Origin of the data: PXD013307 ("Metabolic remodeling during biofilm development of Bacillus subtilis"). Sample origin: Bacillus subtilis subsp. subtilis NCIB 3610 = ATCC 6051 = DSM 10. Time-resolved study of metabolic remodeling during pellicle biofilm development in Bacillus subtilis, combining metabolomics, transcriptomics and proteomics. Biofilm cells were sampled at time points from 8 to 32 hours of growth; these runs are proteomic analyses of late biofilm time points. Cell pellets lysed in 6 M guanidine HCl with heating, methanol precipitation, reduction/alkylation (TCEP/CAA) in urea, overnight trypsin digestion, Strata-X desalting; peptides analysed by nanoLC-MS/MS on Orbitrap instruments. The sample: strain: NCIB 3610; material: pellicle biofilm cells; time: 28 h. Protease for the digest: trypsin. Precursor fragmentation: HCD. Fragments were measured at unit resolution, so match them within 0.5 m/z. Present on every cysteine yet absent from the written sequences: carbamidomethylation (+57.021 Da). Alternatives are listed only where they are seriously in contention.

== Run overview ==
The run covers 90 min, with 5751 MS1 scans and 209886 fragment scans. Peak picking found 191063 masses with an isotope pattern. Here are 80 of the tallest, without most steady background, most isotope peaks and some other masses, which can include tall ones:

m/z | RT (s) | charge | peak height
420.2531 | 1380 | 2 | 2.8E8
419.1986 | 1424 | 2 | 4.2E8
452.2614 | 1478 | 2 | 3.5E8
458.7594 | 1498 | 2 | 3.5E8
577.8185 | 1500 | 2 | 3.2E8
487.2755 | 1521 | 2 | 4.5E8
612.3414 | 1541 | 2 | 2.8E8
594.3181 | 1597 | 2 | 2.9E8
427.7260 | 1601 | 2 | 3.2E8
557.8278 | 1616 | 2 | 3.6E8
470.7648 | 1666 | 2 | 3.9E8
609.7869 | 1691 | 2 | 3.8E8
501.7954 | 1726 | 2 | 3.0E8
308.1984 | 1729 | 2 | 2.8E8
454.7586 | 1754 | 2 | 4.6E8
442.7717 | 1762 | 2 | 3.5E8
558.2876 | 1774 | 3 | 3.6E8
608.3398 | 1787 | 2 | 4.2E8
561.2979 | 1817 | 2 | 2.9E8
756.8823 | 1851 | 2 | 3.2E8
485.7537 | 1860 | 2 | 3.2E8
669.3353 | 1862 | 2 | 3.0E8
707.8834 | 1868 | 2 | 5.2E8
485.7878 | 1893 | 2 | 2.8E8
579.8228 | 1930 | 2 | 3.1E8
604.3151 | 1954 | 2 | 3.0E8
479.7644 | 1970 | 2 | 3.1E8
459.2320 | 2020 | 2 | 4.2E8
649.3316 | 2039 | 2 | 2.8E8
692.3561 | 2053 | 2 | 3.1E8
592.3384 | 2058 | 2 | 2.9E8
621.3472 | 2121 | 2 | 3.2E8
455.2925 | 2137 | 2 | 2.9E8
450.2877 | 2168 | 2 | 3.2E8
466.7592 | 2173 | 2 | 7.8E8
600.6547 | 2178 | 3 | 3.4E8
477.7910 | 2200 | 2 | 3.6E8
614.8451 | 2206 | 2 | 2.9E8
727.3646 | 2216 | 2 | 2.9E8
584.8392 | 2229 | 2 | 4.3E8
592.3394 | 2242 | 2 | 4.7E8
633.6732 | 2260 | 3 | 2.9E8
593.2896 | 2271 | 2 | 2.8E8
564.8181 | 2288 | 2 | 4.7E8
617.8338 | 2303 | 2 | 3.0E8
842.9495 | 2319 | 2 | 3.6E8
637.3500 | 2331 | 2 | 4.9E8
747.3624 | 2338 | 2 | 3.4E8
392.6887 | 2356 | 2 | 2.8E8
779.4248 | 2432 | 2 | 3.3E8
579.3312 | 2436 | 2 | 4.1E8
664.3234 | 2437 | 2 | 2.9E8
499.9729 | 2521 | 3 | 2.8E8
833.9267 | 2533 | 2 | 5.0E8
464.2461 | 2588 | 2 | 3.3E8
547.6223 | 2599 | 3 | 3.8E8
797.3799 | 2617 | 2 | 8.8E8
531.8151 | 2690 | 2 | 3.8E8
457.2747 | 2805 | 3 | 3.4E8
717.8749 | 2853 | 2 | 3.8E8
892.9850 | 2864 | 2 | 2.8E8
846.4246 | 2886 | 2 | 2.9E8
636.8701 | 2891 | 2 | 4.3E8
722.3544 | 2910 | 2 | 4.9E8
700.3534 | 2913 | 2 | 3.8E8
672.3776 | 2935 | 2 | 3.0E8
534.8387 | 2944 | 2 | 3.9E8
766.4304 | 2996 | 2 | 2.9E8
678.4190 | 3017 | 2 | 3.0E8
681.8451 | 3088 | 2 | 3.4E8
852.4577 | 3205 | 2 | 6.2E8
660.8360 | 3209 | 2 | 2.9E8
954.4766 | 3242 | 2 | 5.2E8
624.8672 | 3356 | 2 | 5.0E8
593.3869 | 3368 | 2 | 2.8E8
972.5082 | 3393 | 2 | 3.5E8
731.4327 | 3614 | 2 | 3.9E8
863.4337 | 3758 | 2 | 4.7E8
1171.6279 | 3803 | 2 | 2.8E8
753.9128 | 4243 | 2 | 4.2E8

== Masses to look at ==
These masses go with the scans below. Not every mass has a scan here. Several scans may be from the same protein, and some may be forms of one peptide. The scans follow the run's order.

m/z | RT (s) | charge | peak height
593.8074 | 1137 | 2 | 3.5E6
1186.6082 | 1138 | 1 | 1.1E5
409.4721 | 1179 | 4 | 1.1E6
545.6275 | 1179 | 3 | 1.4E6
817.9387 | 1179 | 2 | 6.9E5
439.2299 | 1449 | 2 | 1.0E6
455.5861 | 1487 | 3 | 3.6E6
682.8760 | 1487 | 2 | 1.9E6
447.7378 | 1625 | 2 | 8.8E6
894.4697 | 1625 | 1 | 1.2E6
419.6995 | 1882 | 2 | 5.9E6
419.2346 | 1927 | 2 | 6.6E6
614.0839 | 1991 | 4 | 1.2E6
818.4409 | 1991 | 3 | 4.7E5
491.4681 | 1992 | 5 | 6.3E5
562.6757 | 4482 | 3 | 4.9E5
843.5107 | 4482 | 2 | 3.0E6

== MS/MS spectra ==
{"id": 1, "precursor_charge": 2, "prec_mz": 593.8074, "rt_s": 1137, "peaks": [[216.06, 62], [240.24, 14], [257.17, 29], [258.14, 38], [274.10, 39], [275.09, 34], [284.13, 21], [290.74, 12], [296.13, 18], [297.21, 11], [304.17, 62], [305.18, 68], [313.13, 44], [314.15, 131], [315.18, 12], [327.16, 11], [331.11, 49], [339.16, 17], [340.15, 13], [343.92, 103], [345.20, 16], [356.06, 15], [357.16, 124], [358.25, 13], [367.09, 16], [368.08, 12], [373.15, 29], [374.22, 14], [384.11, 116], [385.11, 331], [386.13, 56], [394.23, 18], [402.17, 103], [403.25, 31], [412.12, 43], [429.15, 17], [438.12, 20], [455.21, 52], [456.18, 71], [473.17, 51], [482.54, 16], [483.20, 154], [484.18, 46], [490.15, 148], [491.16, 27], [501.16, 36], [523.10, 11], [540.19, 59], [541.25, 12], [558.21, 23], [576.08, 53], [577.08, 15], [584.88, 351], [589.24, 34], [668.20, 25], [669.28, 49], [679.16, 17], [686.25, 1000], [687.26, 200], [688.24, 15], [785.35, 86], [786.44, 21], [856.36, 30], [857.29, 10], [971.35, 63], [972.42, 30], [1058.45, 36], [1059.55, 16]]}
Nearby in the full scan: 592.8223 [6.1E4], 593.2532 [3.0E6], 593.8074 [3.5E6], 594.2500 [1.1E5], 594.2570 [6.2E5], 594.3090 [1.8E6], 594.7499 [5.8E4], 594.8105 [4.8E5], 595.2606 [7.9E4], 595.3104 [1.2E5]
Identified fragments: 275.09 is y2, 490.15 is y4, 589.24 is y5, 686.25 is y6, 343.92 is y6(2+), 785.35 is y7, 856.36 is y8, 971.35 is y9, 1058.45 is y10, 216.06 is b2, 331.11 is b3, 402.17 is b4, 501.16 is b5, 257.17 is y2-18, 258.14 is y2-17, 385.11 is y3-18, 668.20 is y6-18, 313.13 is b3-18, 314.15 is b3-17, 384.11 is b4-18, 483.20 is b5-18, 584.88 is parent-18(2+), 491.16 is y4 isotope, 687.26 is y6 isotope, 786.44 is y7 isotope, 857.29 is y8 isotope, 972.42 is y9 isotope, 1059.55 is y10 isotope
Match: QSDAVPVSQQK
Certainty: confident, 99%
From: Gamma-D-glutamyl-L-lysine dipeptidyl-peptidase (ykfC, O35010)

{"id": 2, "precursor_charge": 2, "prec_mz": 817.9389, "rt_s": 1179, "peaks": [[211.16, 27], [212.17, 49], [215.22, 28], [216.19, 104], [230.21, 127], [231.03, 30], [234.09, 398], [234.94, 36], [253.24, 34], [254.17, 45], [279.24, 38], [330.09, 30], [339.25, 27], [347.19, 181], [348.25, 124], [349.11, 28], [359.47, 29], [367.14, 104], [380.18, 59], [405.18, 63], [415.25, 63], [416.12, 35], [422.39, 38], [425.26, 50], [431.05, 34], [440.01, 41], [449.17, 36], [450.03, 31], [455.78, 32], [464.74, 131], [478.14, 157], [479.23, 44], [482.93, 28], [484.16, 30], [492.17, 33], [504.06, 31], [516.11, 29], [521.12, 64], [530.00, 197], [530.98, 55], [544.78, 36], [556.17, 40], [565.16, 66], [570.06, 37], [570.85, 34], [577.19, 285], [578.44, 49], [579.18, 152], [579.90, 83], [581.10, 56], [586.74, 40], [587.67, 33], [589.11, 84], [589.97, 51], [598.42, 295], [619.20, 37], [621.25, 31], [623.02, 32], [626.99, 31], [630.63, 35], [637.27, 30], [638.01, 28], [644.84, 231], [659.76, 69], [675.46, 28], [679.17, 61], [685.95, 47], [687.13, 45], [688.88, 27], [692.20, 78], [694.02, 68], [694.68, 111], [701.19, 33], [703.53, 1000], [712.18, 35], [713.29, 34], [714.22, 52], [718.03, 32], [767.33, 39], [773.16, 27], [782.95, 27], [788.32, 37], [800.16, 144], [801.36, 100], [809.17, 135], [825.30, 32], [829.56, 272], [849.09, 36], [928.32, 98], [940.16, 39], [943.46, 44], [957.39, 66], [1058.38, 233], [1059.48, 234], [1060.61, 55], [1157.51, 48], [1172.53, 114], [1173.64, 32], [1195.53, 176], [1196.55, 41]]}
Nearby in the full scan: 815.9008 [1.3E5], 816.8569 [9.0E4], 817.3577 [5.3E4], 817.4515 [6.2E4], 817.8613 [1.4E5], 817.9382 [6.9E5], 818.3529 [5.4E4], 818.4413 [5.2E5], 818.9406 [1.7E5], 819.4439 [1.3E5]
Identified fragments: 234.09 is y2, 347.19 is y3, 478.14 is y4, 692.20 is y6, 829.56 is y7, 957.39 is y8, 1195.53 is y10, 598.42 is y10(2+), 703.53 is y12(2+), 230.21 is b2, 943.46 is b8, 1157.51 is b10, 579.18 is b10(2+), 644.84 is b11(2+), 216.19 is y2-18, 330.09 is y3-17, 212.17 is b2-18, 788.32 is b7-18, 530.00 is y9(2+) or b9(2+), 577.19 is y5 or b5, 1058.38 is y9 or b9, 809.17 is parent-18(2+), 1196.55 is y10 isotope
Match: TKPIHTQHDVMISK
Certainty: confident, 99%
From: Gamma-D-glutamyl-L-lysine dipeptidyl-peptidase (ykfC, O35010)

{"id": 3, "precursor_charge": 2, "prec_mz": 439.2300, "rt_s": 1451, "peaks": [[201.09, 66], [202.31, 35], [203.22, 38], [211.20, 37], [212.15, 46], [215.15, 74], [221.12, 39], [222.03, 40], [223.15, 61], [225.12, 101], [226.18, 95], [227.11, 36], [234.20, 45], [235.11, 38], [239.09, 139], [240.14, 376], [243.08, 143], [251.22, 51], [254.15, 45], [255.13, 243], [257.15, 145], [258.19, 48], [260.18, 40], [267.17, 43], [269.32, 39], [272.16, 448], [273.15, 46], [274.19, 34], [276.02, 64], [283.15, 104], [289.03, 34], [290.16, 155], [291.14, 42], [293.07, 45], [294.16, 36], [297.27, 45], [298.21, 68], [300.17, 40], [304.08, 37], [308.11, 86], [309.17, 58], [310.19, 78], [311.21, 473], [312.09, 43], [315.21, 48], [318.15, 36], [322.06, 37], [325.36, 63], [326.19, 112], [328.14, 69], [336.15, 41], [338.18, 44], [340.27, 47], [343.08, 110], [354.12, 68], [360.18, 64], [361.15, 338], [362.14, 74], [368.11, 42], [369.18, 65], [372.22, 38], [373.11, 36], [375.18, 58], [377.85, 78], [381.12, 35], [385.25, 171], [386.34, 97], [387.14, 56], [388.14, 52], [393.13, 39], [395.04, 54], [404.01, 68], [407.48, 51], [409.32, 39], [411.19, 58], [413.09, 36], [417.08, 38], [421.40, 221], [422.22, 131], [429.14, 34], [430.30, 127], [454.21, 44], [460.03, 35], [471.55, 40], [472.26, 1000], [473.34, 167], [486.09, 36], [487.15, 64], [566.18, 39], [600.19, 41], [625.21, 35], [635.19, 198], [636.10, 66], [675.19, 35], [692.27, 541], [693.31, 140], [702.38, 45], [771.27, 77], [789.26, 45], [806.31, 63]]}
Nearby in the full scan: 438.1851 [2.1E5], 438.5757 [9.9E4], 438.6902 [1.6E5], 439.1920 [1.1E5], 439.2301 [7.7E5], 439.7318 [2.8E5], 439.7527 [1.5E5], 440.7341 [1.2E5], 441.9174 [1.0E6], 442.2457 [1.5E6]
Identified fragments: 272.16 is y2, 385.25 is y3, 472.26 is y4, 635.19 is y5, 692.27 is y6, 243.08 is b3, 254.15 is y2-18, 255.13 is y2-17, 454.21 is y4-18, 225.12 is b3-18, 215.15 is a3, 430.30 is parent-18(2+), 473.34 is y4 isotope, 636.10 is y5 isotope, 693.31 is y6 isotope
Match: ANGYSIPR
Certainty: confident, 99%
From: Gamma-D-glutamyl-L-lysine dipeptidyl-peptidase (ykfC, O35010)

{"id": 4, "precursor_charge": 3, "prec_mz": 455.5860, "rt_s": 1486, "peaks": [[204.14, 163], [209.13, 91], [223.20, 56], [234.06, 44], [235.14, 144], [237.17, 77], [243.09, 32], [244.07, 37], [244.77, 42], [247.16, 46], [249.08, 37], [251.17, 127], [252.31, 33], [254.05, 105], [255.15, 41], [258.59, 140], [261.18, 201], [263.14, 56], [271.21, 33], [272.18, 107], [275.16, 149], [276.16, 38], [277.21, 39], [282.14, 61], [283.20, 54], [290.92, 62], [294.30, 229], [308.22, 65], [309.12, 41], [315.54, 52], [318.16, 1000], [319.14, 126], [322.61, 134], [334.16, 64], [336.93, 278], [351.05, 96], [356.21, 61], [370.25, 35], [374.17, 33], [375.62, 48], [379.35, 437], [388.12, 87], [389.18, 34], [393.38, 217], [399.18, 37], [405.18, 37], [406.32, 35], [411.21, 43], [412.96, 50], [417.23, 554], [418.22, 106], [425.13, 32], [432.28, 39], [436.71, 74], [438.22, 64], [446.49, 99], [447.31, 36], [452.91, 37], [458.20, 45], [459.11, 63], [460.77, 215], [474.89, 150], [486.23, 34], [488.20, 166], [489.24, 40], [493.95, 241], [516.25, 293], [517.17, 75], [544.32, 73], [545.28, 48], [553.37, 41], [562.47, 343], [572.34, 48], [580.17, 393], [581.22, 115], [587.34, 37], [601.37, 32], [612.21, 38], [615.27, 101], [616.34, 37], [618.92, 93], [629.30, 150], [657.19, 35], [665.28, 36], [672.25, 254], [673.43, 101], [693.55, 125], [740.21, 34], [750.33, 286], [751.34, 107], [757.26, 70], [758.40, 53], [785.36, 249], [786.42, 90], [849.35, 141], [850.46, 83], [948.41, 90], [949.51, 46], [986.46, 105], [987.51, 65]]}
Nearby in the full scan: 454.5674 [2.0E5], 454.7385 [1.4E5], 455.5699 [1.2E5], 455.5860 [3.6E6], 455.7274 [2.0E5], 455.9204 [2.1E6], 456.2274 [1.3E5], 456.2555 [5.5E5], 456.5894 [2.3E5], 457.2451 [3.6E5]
Identified fragments: 204.14 is y2, 261.18 is y3, 318.16 is y4, 417.23 is y5, 209.13 is y5(2+), 580.17 is y6, 693.55 is y7, 750.33 is y8, 849.35 is y9, 986.46 is y10, 493.95 is y10(2+), 562.47 is y11(2+), 618.92 is y12(2+), 379.35 is b4, 516.25 is b5, 258.59 is b5(2+), 615.27 is b6, 672.25 is b7, 336.93 is b7(2+), 785.36 is b8, 393.38 is b8(2+), 948.41 is b9, 474.89 is b9(2+), 388.12 is b12(3+), 418.22 is y5 isotope, 517.17 is b5 isotope, 616.34 is b6 isotope, 673.43 is b7 isotope, 751.34 is y8 isotope, 786.42 is b8 isotope, 850.46 is y9 isotope, 949.51 is b9 isotope, 987.51 is y10 isotope
Match: GAIHHVGLYVGGGK
Certainty: confident, 99%
From: Gamma-D-glutamyl-L-lysine dipeptidyl-peptidase (ykfC, O35010)

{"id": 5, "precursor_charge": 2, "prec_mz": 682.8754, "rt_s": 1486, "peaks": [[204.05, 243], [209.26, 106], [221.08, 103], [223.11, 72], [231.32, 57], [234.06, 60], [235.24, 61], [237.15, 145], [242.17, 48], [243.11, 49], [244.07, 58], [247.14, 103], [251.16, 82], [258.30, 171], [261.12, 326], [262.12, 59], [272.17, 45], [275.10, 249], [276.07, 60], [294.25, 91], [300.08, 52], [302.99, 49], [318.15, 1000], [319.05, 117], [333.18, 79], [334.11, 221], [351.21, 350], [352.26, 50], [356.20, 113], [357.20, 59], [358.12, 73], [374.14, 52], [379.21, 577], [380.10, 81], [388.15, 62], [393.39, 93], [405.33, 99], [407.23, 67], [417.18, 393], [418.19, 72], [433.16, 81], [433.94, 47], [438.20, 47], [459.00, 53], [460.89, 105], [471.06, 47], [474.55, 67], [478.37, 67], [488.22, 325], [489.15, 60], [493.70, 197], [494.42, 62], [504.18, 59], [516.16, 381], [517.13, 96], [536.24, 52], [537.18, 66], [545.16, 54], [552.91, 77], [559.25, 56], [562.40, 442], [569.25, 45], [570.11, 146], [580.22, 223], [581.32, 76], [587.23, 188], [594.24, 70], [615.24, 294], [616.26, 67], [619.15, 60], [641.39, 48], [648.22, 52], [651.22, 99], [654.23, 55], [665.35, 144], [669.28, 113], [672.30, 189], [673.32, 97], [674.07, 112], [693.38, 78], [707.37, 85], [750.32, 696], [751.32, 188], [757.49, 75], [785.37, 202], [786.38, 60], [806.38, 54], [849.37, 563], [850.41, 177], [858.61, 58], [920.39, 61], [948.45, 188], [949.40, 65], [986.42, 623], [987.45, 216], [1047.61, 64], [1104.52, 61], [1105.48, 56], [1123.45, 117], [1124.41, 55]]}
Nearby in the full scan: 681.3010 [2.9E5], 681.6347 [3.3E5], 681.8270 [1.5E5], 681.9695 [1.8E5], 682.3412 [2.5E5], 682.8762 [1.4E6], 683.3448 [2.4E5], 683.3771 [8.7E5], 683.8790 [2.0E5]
The same neutral mass as scan 4, at another charge and at about the same time. The peaks in common include scan 4's y5, y6, y7, y8, y9, y10, y10(2+) and y11(2+).
Identified fragments: 204.05 is y2, 261.12 is y3, 318.15 is y4, 417.18 is y5, 580.22 is y6, 693.38 is y7, 750.32 is y8, 849.37 is y9, 986.42 is y10, 493.70 is y10(2+), 1123.45 is y11, 562.40 is y11(2+), 242.17 is b3, 379.21 is b4, 516.16 is b5, 615.24 is b6, 672.30 is b7, 785.37 is b8, 393.39 is b8(2+), 948.45 is b9, 1047.61 is b10, 1104.52 is b11, 243.11 is y3-18, 244.07 is y3-17, 300.08 is y4-18, 654.23 is b7-18, 488.22 is a5, 587.23 is a6, 920.39 is a9, 674.07 is parent-18(2+), 380.10 is b4 isotope, 418.19 is y5 isotope, 517.13 is b5 isotope, 581.32 is y6 isotope, 616.26 is b6 isotope, 673.32 is b7 isotope, 751.32 is y8 isotope, 786.38 is b8 isotope, 850.41 is y9 isotope, 949.40 is b9 isotope, 987.45 is y10 isotope, 1124.41 is y11 isotope
Match: GAIHHVGLYVGGGK
Certainty: confident, 99%
From: Gamma-D-glutamyl-L-lysine dipeptidyl-peptidase (ykfC, O35010)

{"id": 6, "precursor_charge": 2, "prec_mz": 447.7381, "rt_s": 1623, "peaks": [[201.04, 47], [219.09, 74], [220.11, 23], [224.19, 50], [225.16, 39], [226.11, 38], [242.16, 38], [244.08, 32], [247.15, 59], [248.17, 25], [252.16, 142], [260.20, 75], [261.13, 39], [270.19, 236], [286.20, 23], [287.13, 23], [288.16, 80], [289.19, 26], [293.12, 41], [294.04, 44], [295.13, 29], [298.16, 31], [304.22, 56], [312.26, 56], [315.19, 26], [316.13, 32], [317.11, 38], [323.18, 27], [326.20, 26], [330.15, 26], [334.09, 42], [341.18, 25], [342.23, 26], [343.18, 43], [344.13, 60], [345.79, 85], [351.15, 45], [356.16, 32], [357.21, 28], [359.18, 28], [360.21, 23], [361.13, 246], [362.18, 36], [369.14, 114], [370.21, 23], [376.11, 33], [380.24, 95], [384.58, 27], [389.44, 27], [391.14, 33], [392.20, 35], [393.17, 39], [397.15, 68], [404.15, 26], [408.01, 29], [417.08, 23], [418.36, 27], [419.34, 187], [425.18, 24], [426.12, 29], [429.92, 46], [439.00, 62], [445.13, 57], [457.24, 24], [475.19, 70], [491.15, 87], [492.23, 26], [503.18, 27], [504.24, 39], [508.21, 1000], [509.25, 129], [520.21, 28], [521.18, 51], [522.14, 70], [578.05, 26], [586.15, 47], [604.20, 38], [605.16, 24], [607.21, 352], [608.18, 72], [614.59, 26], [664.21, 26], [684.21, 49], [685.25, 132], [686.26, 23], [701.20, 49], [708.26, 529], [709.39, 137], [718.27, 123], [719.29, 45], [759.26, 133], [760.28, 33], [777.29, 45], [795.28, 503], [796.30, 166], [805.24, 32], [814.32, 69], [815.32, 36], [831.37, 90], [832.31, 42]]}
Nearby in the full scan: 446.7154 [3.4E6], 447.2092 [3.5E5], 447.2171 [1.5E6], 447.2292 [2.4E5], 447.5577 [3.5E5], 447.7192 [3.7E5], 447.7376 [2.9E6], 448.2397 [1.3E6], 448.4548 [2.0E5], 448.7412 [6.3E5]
Identified fragments: 361.13 is y3, 508.21 is y4, 607.21 is y5, 708.26 is y6, 795.28 is y7, 288.16 is b3, 344.13 is y3-17, 491.15 is y4-17, 345.79 is y6-18(2+), 777.29 is y7-18, 270.19 is b3-18, 369.14 is b4-18, 362.18 is y3 isotope, 370.21 is b4-18 isotope, 492.23 is y4-17 isotope, 509.25 is y4 isotope, 608.18 is y5 isotope, 709.39 is y6 isotope, 796.30 is y7 isotope
Match: VSTVFGER
Certainty: confident, 99%
From: Gamma-D-glutamyl-L-lysine dipeptidyl-peptidase (ykfC, O35010)

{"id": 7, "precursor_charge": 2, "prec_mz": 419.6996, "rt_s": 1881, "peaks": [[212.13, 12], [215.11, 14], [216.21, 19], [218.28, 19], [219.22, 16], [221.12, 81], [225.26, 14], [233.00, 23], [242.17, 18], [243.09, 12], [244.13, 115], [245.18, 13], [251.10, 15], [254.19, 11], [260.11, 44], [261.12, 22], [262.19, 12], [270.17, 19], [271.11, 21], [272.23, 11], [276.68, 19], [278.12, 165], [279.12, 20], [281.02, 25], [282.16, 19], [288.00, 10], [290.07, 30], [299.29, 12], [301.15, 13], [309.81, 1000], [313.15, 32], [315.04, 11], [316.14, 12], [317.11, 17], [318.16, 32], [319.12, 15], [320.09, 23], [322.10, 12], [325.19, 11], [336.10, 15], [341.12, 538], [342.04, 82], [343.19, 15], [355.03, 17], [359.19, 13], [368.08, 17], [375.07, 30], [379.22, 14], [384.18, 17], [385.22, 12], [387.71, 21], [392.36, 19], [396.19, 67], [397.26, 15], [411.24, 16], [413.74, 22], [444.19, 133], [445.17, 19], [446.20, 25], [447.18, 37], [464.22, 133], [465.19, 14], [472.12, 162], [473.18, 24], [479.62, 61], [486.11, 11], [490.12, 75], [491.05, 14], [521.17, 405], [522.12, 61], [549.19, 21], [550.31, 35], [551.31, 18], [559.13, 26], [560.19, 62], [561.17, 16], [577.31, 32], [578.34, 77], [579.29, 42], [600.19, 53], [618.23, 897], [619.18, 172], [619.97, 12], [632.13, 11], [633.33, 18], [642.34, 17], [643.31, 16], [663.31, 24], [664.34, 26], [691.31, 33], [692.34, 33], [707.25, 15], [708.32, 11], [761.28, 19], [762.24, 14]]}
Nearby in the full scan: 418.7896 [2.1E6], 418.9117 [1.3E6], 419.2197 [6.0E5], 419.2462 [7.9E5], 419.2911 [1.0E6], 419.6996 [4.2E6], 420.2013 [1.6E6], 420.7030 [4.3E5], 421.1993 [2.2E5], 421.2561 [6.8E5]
Identified fragments: 278.12 is y2, 464.22 is y3, 521.17 is y4, 618.23 is y5, 309.81 is y5(2+), 221.12 is b2, 318.16 is b3, 375.07 is b4, 692.34 is b6, 260.11 is y2-18, 446.20 is y3-18, 447.18 is y3-17, 290.07 is a3, 465.19 is y3 isotope, 522.12 is y4 isotope, 619.18 is y5 isotope
Match: GYPGWMK
Certainty: likely, 75%
From: Gamma-D-glutamyl-L-lysine dipeptidyl-peptidase (ykfC, O35010), if the peptide is right

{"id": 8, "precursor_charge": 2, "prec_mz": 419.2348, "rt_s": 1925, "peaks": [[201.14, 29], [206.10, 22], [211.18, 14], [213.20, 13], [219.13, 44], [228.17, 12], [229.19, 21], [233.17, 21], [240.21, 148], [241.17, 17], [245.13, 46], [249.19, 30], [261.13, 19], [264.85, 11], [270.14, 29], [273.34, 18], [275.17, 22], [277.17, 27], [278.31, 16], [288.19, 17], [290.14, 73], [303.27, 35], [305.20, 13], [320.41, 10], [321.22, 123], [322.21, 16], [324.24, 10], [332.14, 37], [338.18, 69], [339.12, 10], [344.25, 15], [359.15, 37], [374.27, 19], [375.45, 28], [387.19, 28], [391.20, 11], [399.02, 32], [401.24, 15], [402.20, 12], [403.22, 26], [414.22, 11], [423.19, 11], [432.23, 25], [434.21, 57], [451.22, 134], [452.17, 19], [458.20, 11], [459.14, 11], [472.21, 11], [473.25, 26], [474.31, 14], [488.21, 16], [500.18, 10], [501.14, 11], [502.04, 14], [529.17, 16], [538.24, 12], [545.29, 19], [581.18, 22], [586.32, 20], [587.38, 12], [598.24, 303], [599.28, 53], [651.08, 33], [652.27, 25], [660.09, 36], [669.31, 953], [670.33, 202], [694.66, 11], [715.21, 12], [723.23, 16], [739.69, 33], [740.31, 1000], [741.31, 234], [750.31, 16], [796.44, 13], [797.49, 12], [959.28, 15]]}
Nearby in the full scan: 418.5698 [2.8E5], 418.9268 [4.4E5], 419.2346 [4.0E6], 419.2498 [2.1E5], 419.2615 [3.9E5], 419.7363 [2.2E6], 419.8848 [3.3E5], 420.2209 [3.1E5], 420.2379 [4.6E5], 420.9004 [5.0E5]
Identified fragments: 338.18 is y2, 451.22 is y3, 598.24 is y4, 669.31 is y5, 740.31 is y6, 240.21 is b3, 387.19 is b4, 321.22 is y2-17, 434.21 is y3-17, 581.18 is y4-17, 359.15 is a4, 452.17 is y3 isotope, 599.28 is y4 isotope, 670.33 is y5 isotope, 741.31 is y6 isotope
Match: PAAFLYR
Certainty: confident, 99%
From: Gamma-D-glutamyl-L-lysine dipeptidyl-peptidase (ykfC, O35010)

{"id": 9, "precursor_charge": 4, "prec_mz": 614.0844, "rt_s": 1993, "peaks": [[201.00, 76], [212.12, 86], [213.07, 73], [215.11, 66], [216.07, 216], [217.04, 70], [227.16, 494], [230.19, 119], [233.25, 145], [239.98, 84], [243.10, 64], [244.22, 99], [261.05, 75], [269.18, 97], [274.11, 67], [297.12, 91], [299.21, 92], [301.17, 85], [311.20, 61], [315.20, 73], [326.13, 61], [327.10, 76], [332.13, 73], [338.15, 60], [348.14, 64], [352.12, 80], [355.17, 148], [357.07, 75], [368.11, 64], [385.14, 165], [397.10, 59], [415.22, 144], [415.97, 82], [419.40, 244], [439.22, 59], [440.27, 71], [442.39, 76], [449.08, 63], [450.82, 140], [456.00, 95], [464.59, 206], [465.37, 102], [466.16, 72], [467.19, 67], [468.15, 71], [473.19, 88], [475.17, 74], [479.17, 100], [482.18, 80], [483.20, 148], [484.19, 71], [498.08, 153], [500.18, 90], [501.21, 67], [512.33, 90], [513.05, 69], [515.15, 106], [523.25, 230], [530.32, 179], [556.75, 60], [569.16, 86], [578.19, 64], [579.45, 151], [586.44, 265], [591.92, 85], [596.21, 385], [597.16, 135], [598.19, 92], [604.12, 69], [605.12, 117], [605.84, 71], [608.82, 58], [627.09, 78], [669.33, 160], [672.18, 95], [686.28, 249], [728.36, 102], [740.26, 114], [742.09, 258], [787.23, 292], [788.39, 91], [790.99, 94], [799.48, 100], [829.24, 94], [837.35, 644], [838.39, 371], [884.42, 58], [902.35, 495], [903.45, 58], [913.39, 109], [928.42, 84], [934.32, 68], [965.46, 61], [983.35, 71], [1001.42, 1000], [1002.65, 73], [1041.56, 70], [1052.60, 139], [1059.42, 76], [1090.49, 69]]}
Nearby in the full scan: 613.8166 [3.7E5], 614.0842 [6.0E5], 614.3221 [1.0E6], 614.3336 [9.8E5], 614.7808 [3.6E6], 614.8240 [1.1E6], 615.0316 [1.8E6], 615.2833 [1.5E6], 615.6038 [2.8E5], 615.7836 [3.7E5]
Relative to scan 2, the neutral mass is about 818.45 Da heavier. Shared peaks include that scan's b2 and b10(2+). Shifted by that mass: that scan's y2 to 1052.60 (y9 here).
Identified fragments: 338.15 is y2, 669.33 is y5, 740.26 is y6, 837.35 is y7, 419.40 is y7(2+), 965.46 is y8, 1052.60 is y9, 672.18 is y17(3+), 230.19 is b2, 327.10 is b3, 440.27 is b4, 579.45 is b10(2+), 928.42 is b17(2+), 212.12 is b2-18, 299.21 is a3, 838.39 is y7 isotope
Match: TKPIHTQHDVMISKPAAFLYR
Certainty: confident, 99%
From: Gamma-D-glutamyl-L-lysine dipeptidyl-peptidase (ykfC, O35010)

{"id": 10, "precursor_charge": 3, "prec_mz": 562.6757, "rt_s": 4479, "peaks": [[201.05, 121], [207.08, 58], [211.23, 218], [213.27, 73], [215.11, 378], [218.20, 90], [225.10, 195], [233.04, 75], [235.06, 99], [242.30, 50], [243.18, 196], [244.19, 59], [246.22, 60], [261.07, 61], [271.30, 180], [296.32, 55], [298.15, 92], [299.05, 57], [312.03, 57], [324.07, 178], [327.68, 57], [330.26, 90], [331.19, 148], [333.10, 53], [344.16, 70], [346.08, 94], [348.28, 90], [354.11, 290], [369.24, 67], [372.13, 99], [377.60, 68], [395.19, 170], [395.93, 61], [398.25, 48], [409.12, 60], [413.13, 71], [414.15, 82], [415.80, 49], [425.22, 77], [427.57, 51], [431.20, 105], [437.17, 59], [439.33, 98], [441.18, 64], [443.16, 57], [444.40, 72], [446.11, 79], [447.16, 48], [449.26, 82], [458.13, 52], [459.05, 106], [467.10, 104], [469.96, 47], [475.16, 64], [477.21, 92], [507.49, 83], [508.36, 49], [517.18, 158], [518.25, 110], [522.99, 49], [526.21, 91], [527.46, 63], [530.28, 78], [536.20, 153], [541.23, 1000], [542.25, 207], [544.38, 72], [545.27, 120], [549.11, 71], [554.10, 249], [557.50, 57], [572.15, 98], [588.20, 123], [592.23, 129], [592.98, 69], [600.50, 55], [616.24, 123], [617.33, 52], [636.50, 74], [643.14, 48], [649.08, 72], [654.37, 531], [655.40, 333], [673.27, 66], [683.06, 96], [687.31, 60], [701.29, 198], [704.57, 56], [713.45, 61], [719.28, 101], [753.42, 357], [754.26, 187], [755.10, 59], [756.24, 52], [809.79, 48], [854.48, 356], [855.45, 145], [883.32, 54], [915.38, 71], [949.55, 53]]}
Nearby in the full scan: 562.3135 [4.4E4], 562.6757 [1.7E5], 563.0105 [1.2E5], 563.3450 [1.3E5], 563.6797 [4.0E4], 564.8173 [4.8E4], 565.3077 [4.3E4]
Identified fragments: 218.20 is y2, 331.19 is y3, 541.23 is y5, 271.30 is y5(2+), 654.37 is y6, 753.42 is y7, 854.48 is y8, 372.13 is b3, 572.15 is b5, 719.28 is b6, 517.18 is b9(2+), 201.05 is y2-17, 225.10 is b2-18, 354.11 is b3-18, 701.29 is b6-18, 915.38 is b8-18, 215.11 is a2, 243.18 is b2 or b4(2+), 467.10 is b8(2+) or b4-18, 542.25 is y5 isotope, 754.26 is y7 isotope, 855.45 is y8 isotope
Match: EIELSFLTVLPLIAK
Certainty: confident, 99%
From: Gamma-D-glutamyl-L-lysine dipeptidyl-peptidase (ykfC, O35010)

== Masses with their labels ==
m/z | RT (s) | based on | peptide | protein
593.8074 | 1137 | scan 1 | QSDAVPVSQQK | ykfC
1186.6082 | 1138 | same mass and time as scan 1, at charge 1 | QSDAVPVSQQK | ykfC
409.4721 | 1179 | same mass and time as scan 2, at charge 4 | TKPIHTQHDVMISK | ykfC
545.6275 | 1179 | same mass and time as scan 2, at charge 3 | TKPIHTQHDVMISK | ykfC
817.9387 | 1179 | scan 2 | TKPIHTQHDVMISK | ykfC
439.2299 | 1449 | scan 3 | ANGYSIPR | ykfC
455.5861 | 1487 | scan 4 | GAIHHVGLYVGGGK | ykfC
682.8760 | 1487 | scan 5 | GAIHHVGLYVGGGK | ykfC
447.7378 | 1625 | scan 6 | VSTVFGER | ykfC
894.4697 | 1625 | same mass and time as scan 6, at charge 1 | VSTVFGER | ykfC
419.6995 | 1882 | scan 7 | GYPGWMK (uncertain) | ykfC, if the peptide is right
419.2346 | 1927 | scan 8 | PAAFLYR | ykfC
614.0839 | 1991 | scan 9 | TKPIHTQHDVMISKPAAFLYR | ykfC
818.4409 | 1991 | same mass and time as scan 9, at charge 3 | TKPIHTQHDVMISKPAAFLYR | ykfC
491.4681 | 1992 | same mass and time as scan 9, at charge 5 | TKPIHTQHDVMISKPAAFLYR | ykfC
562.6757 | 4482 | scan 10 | EIELSFLTVLPLIAK | ykfC
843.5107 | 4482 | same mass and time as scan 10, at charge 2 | EIELSFLTVLPLIAK | ykfC

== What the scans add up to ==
- Scans 1, 2, 3, 4, 5, 6, 8, 9 and 10: 8 peptides of Gamma-D-glutamyl-L-lysine dipeptidyl-peptidase (ykfC, O35010). These scans cover residues 102-122, 128-142, 149-156, 160-170, 210-217 and 249-262 of its 296 residues. Scan 7 may belong here too.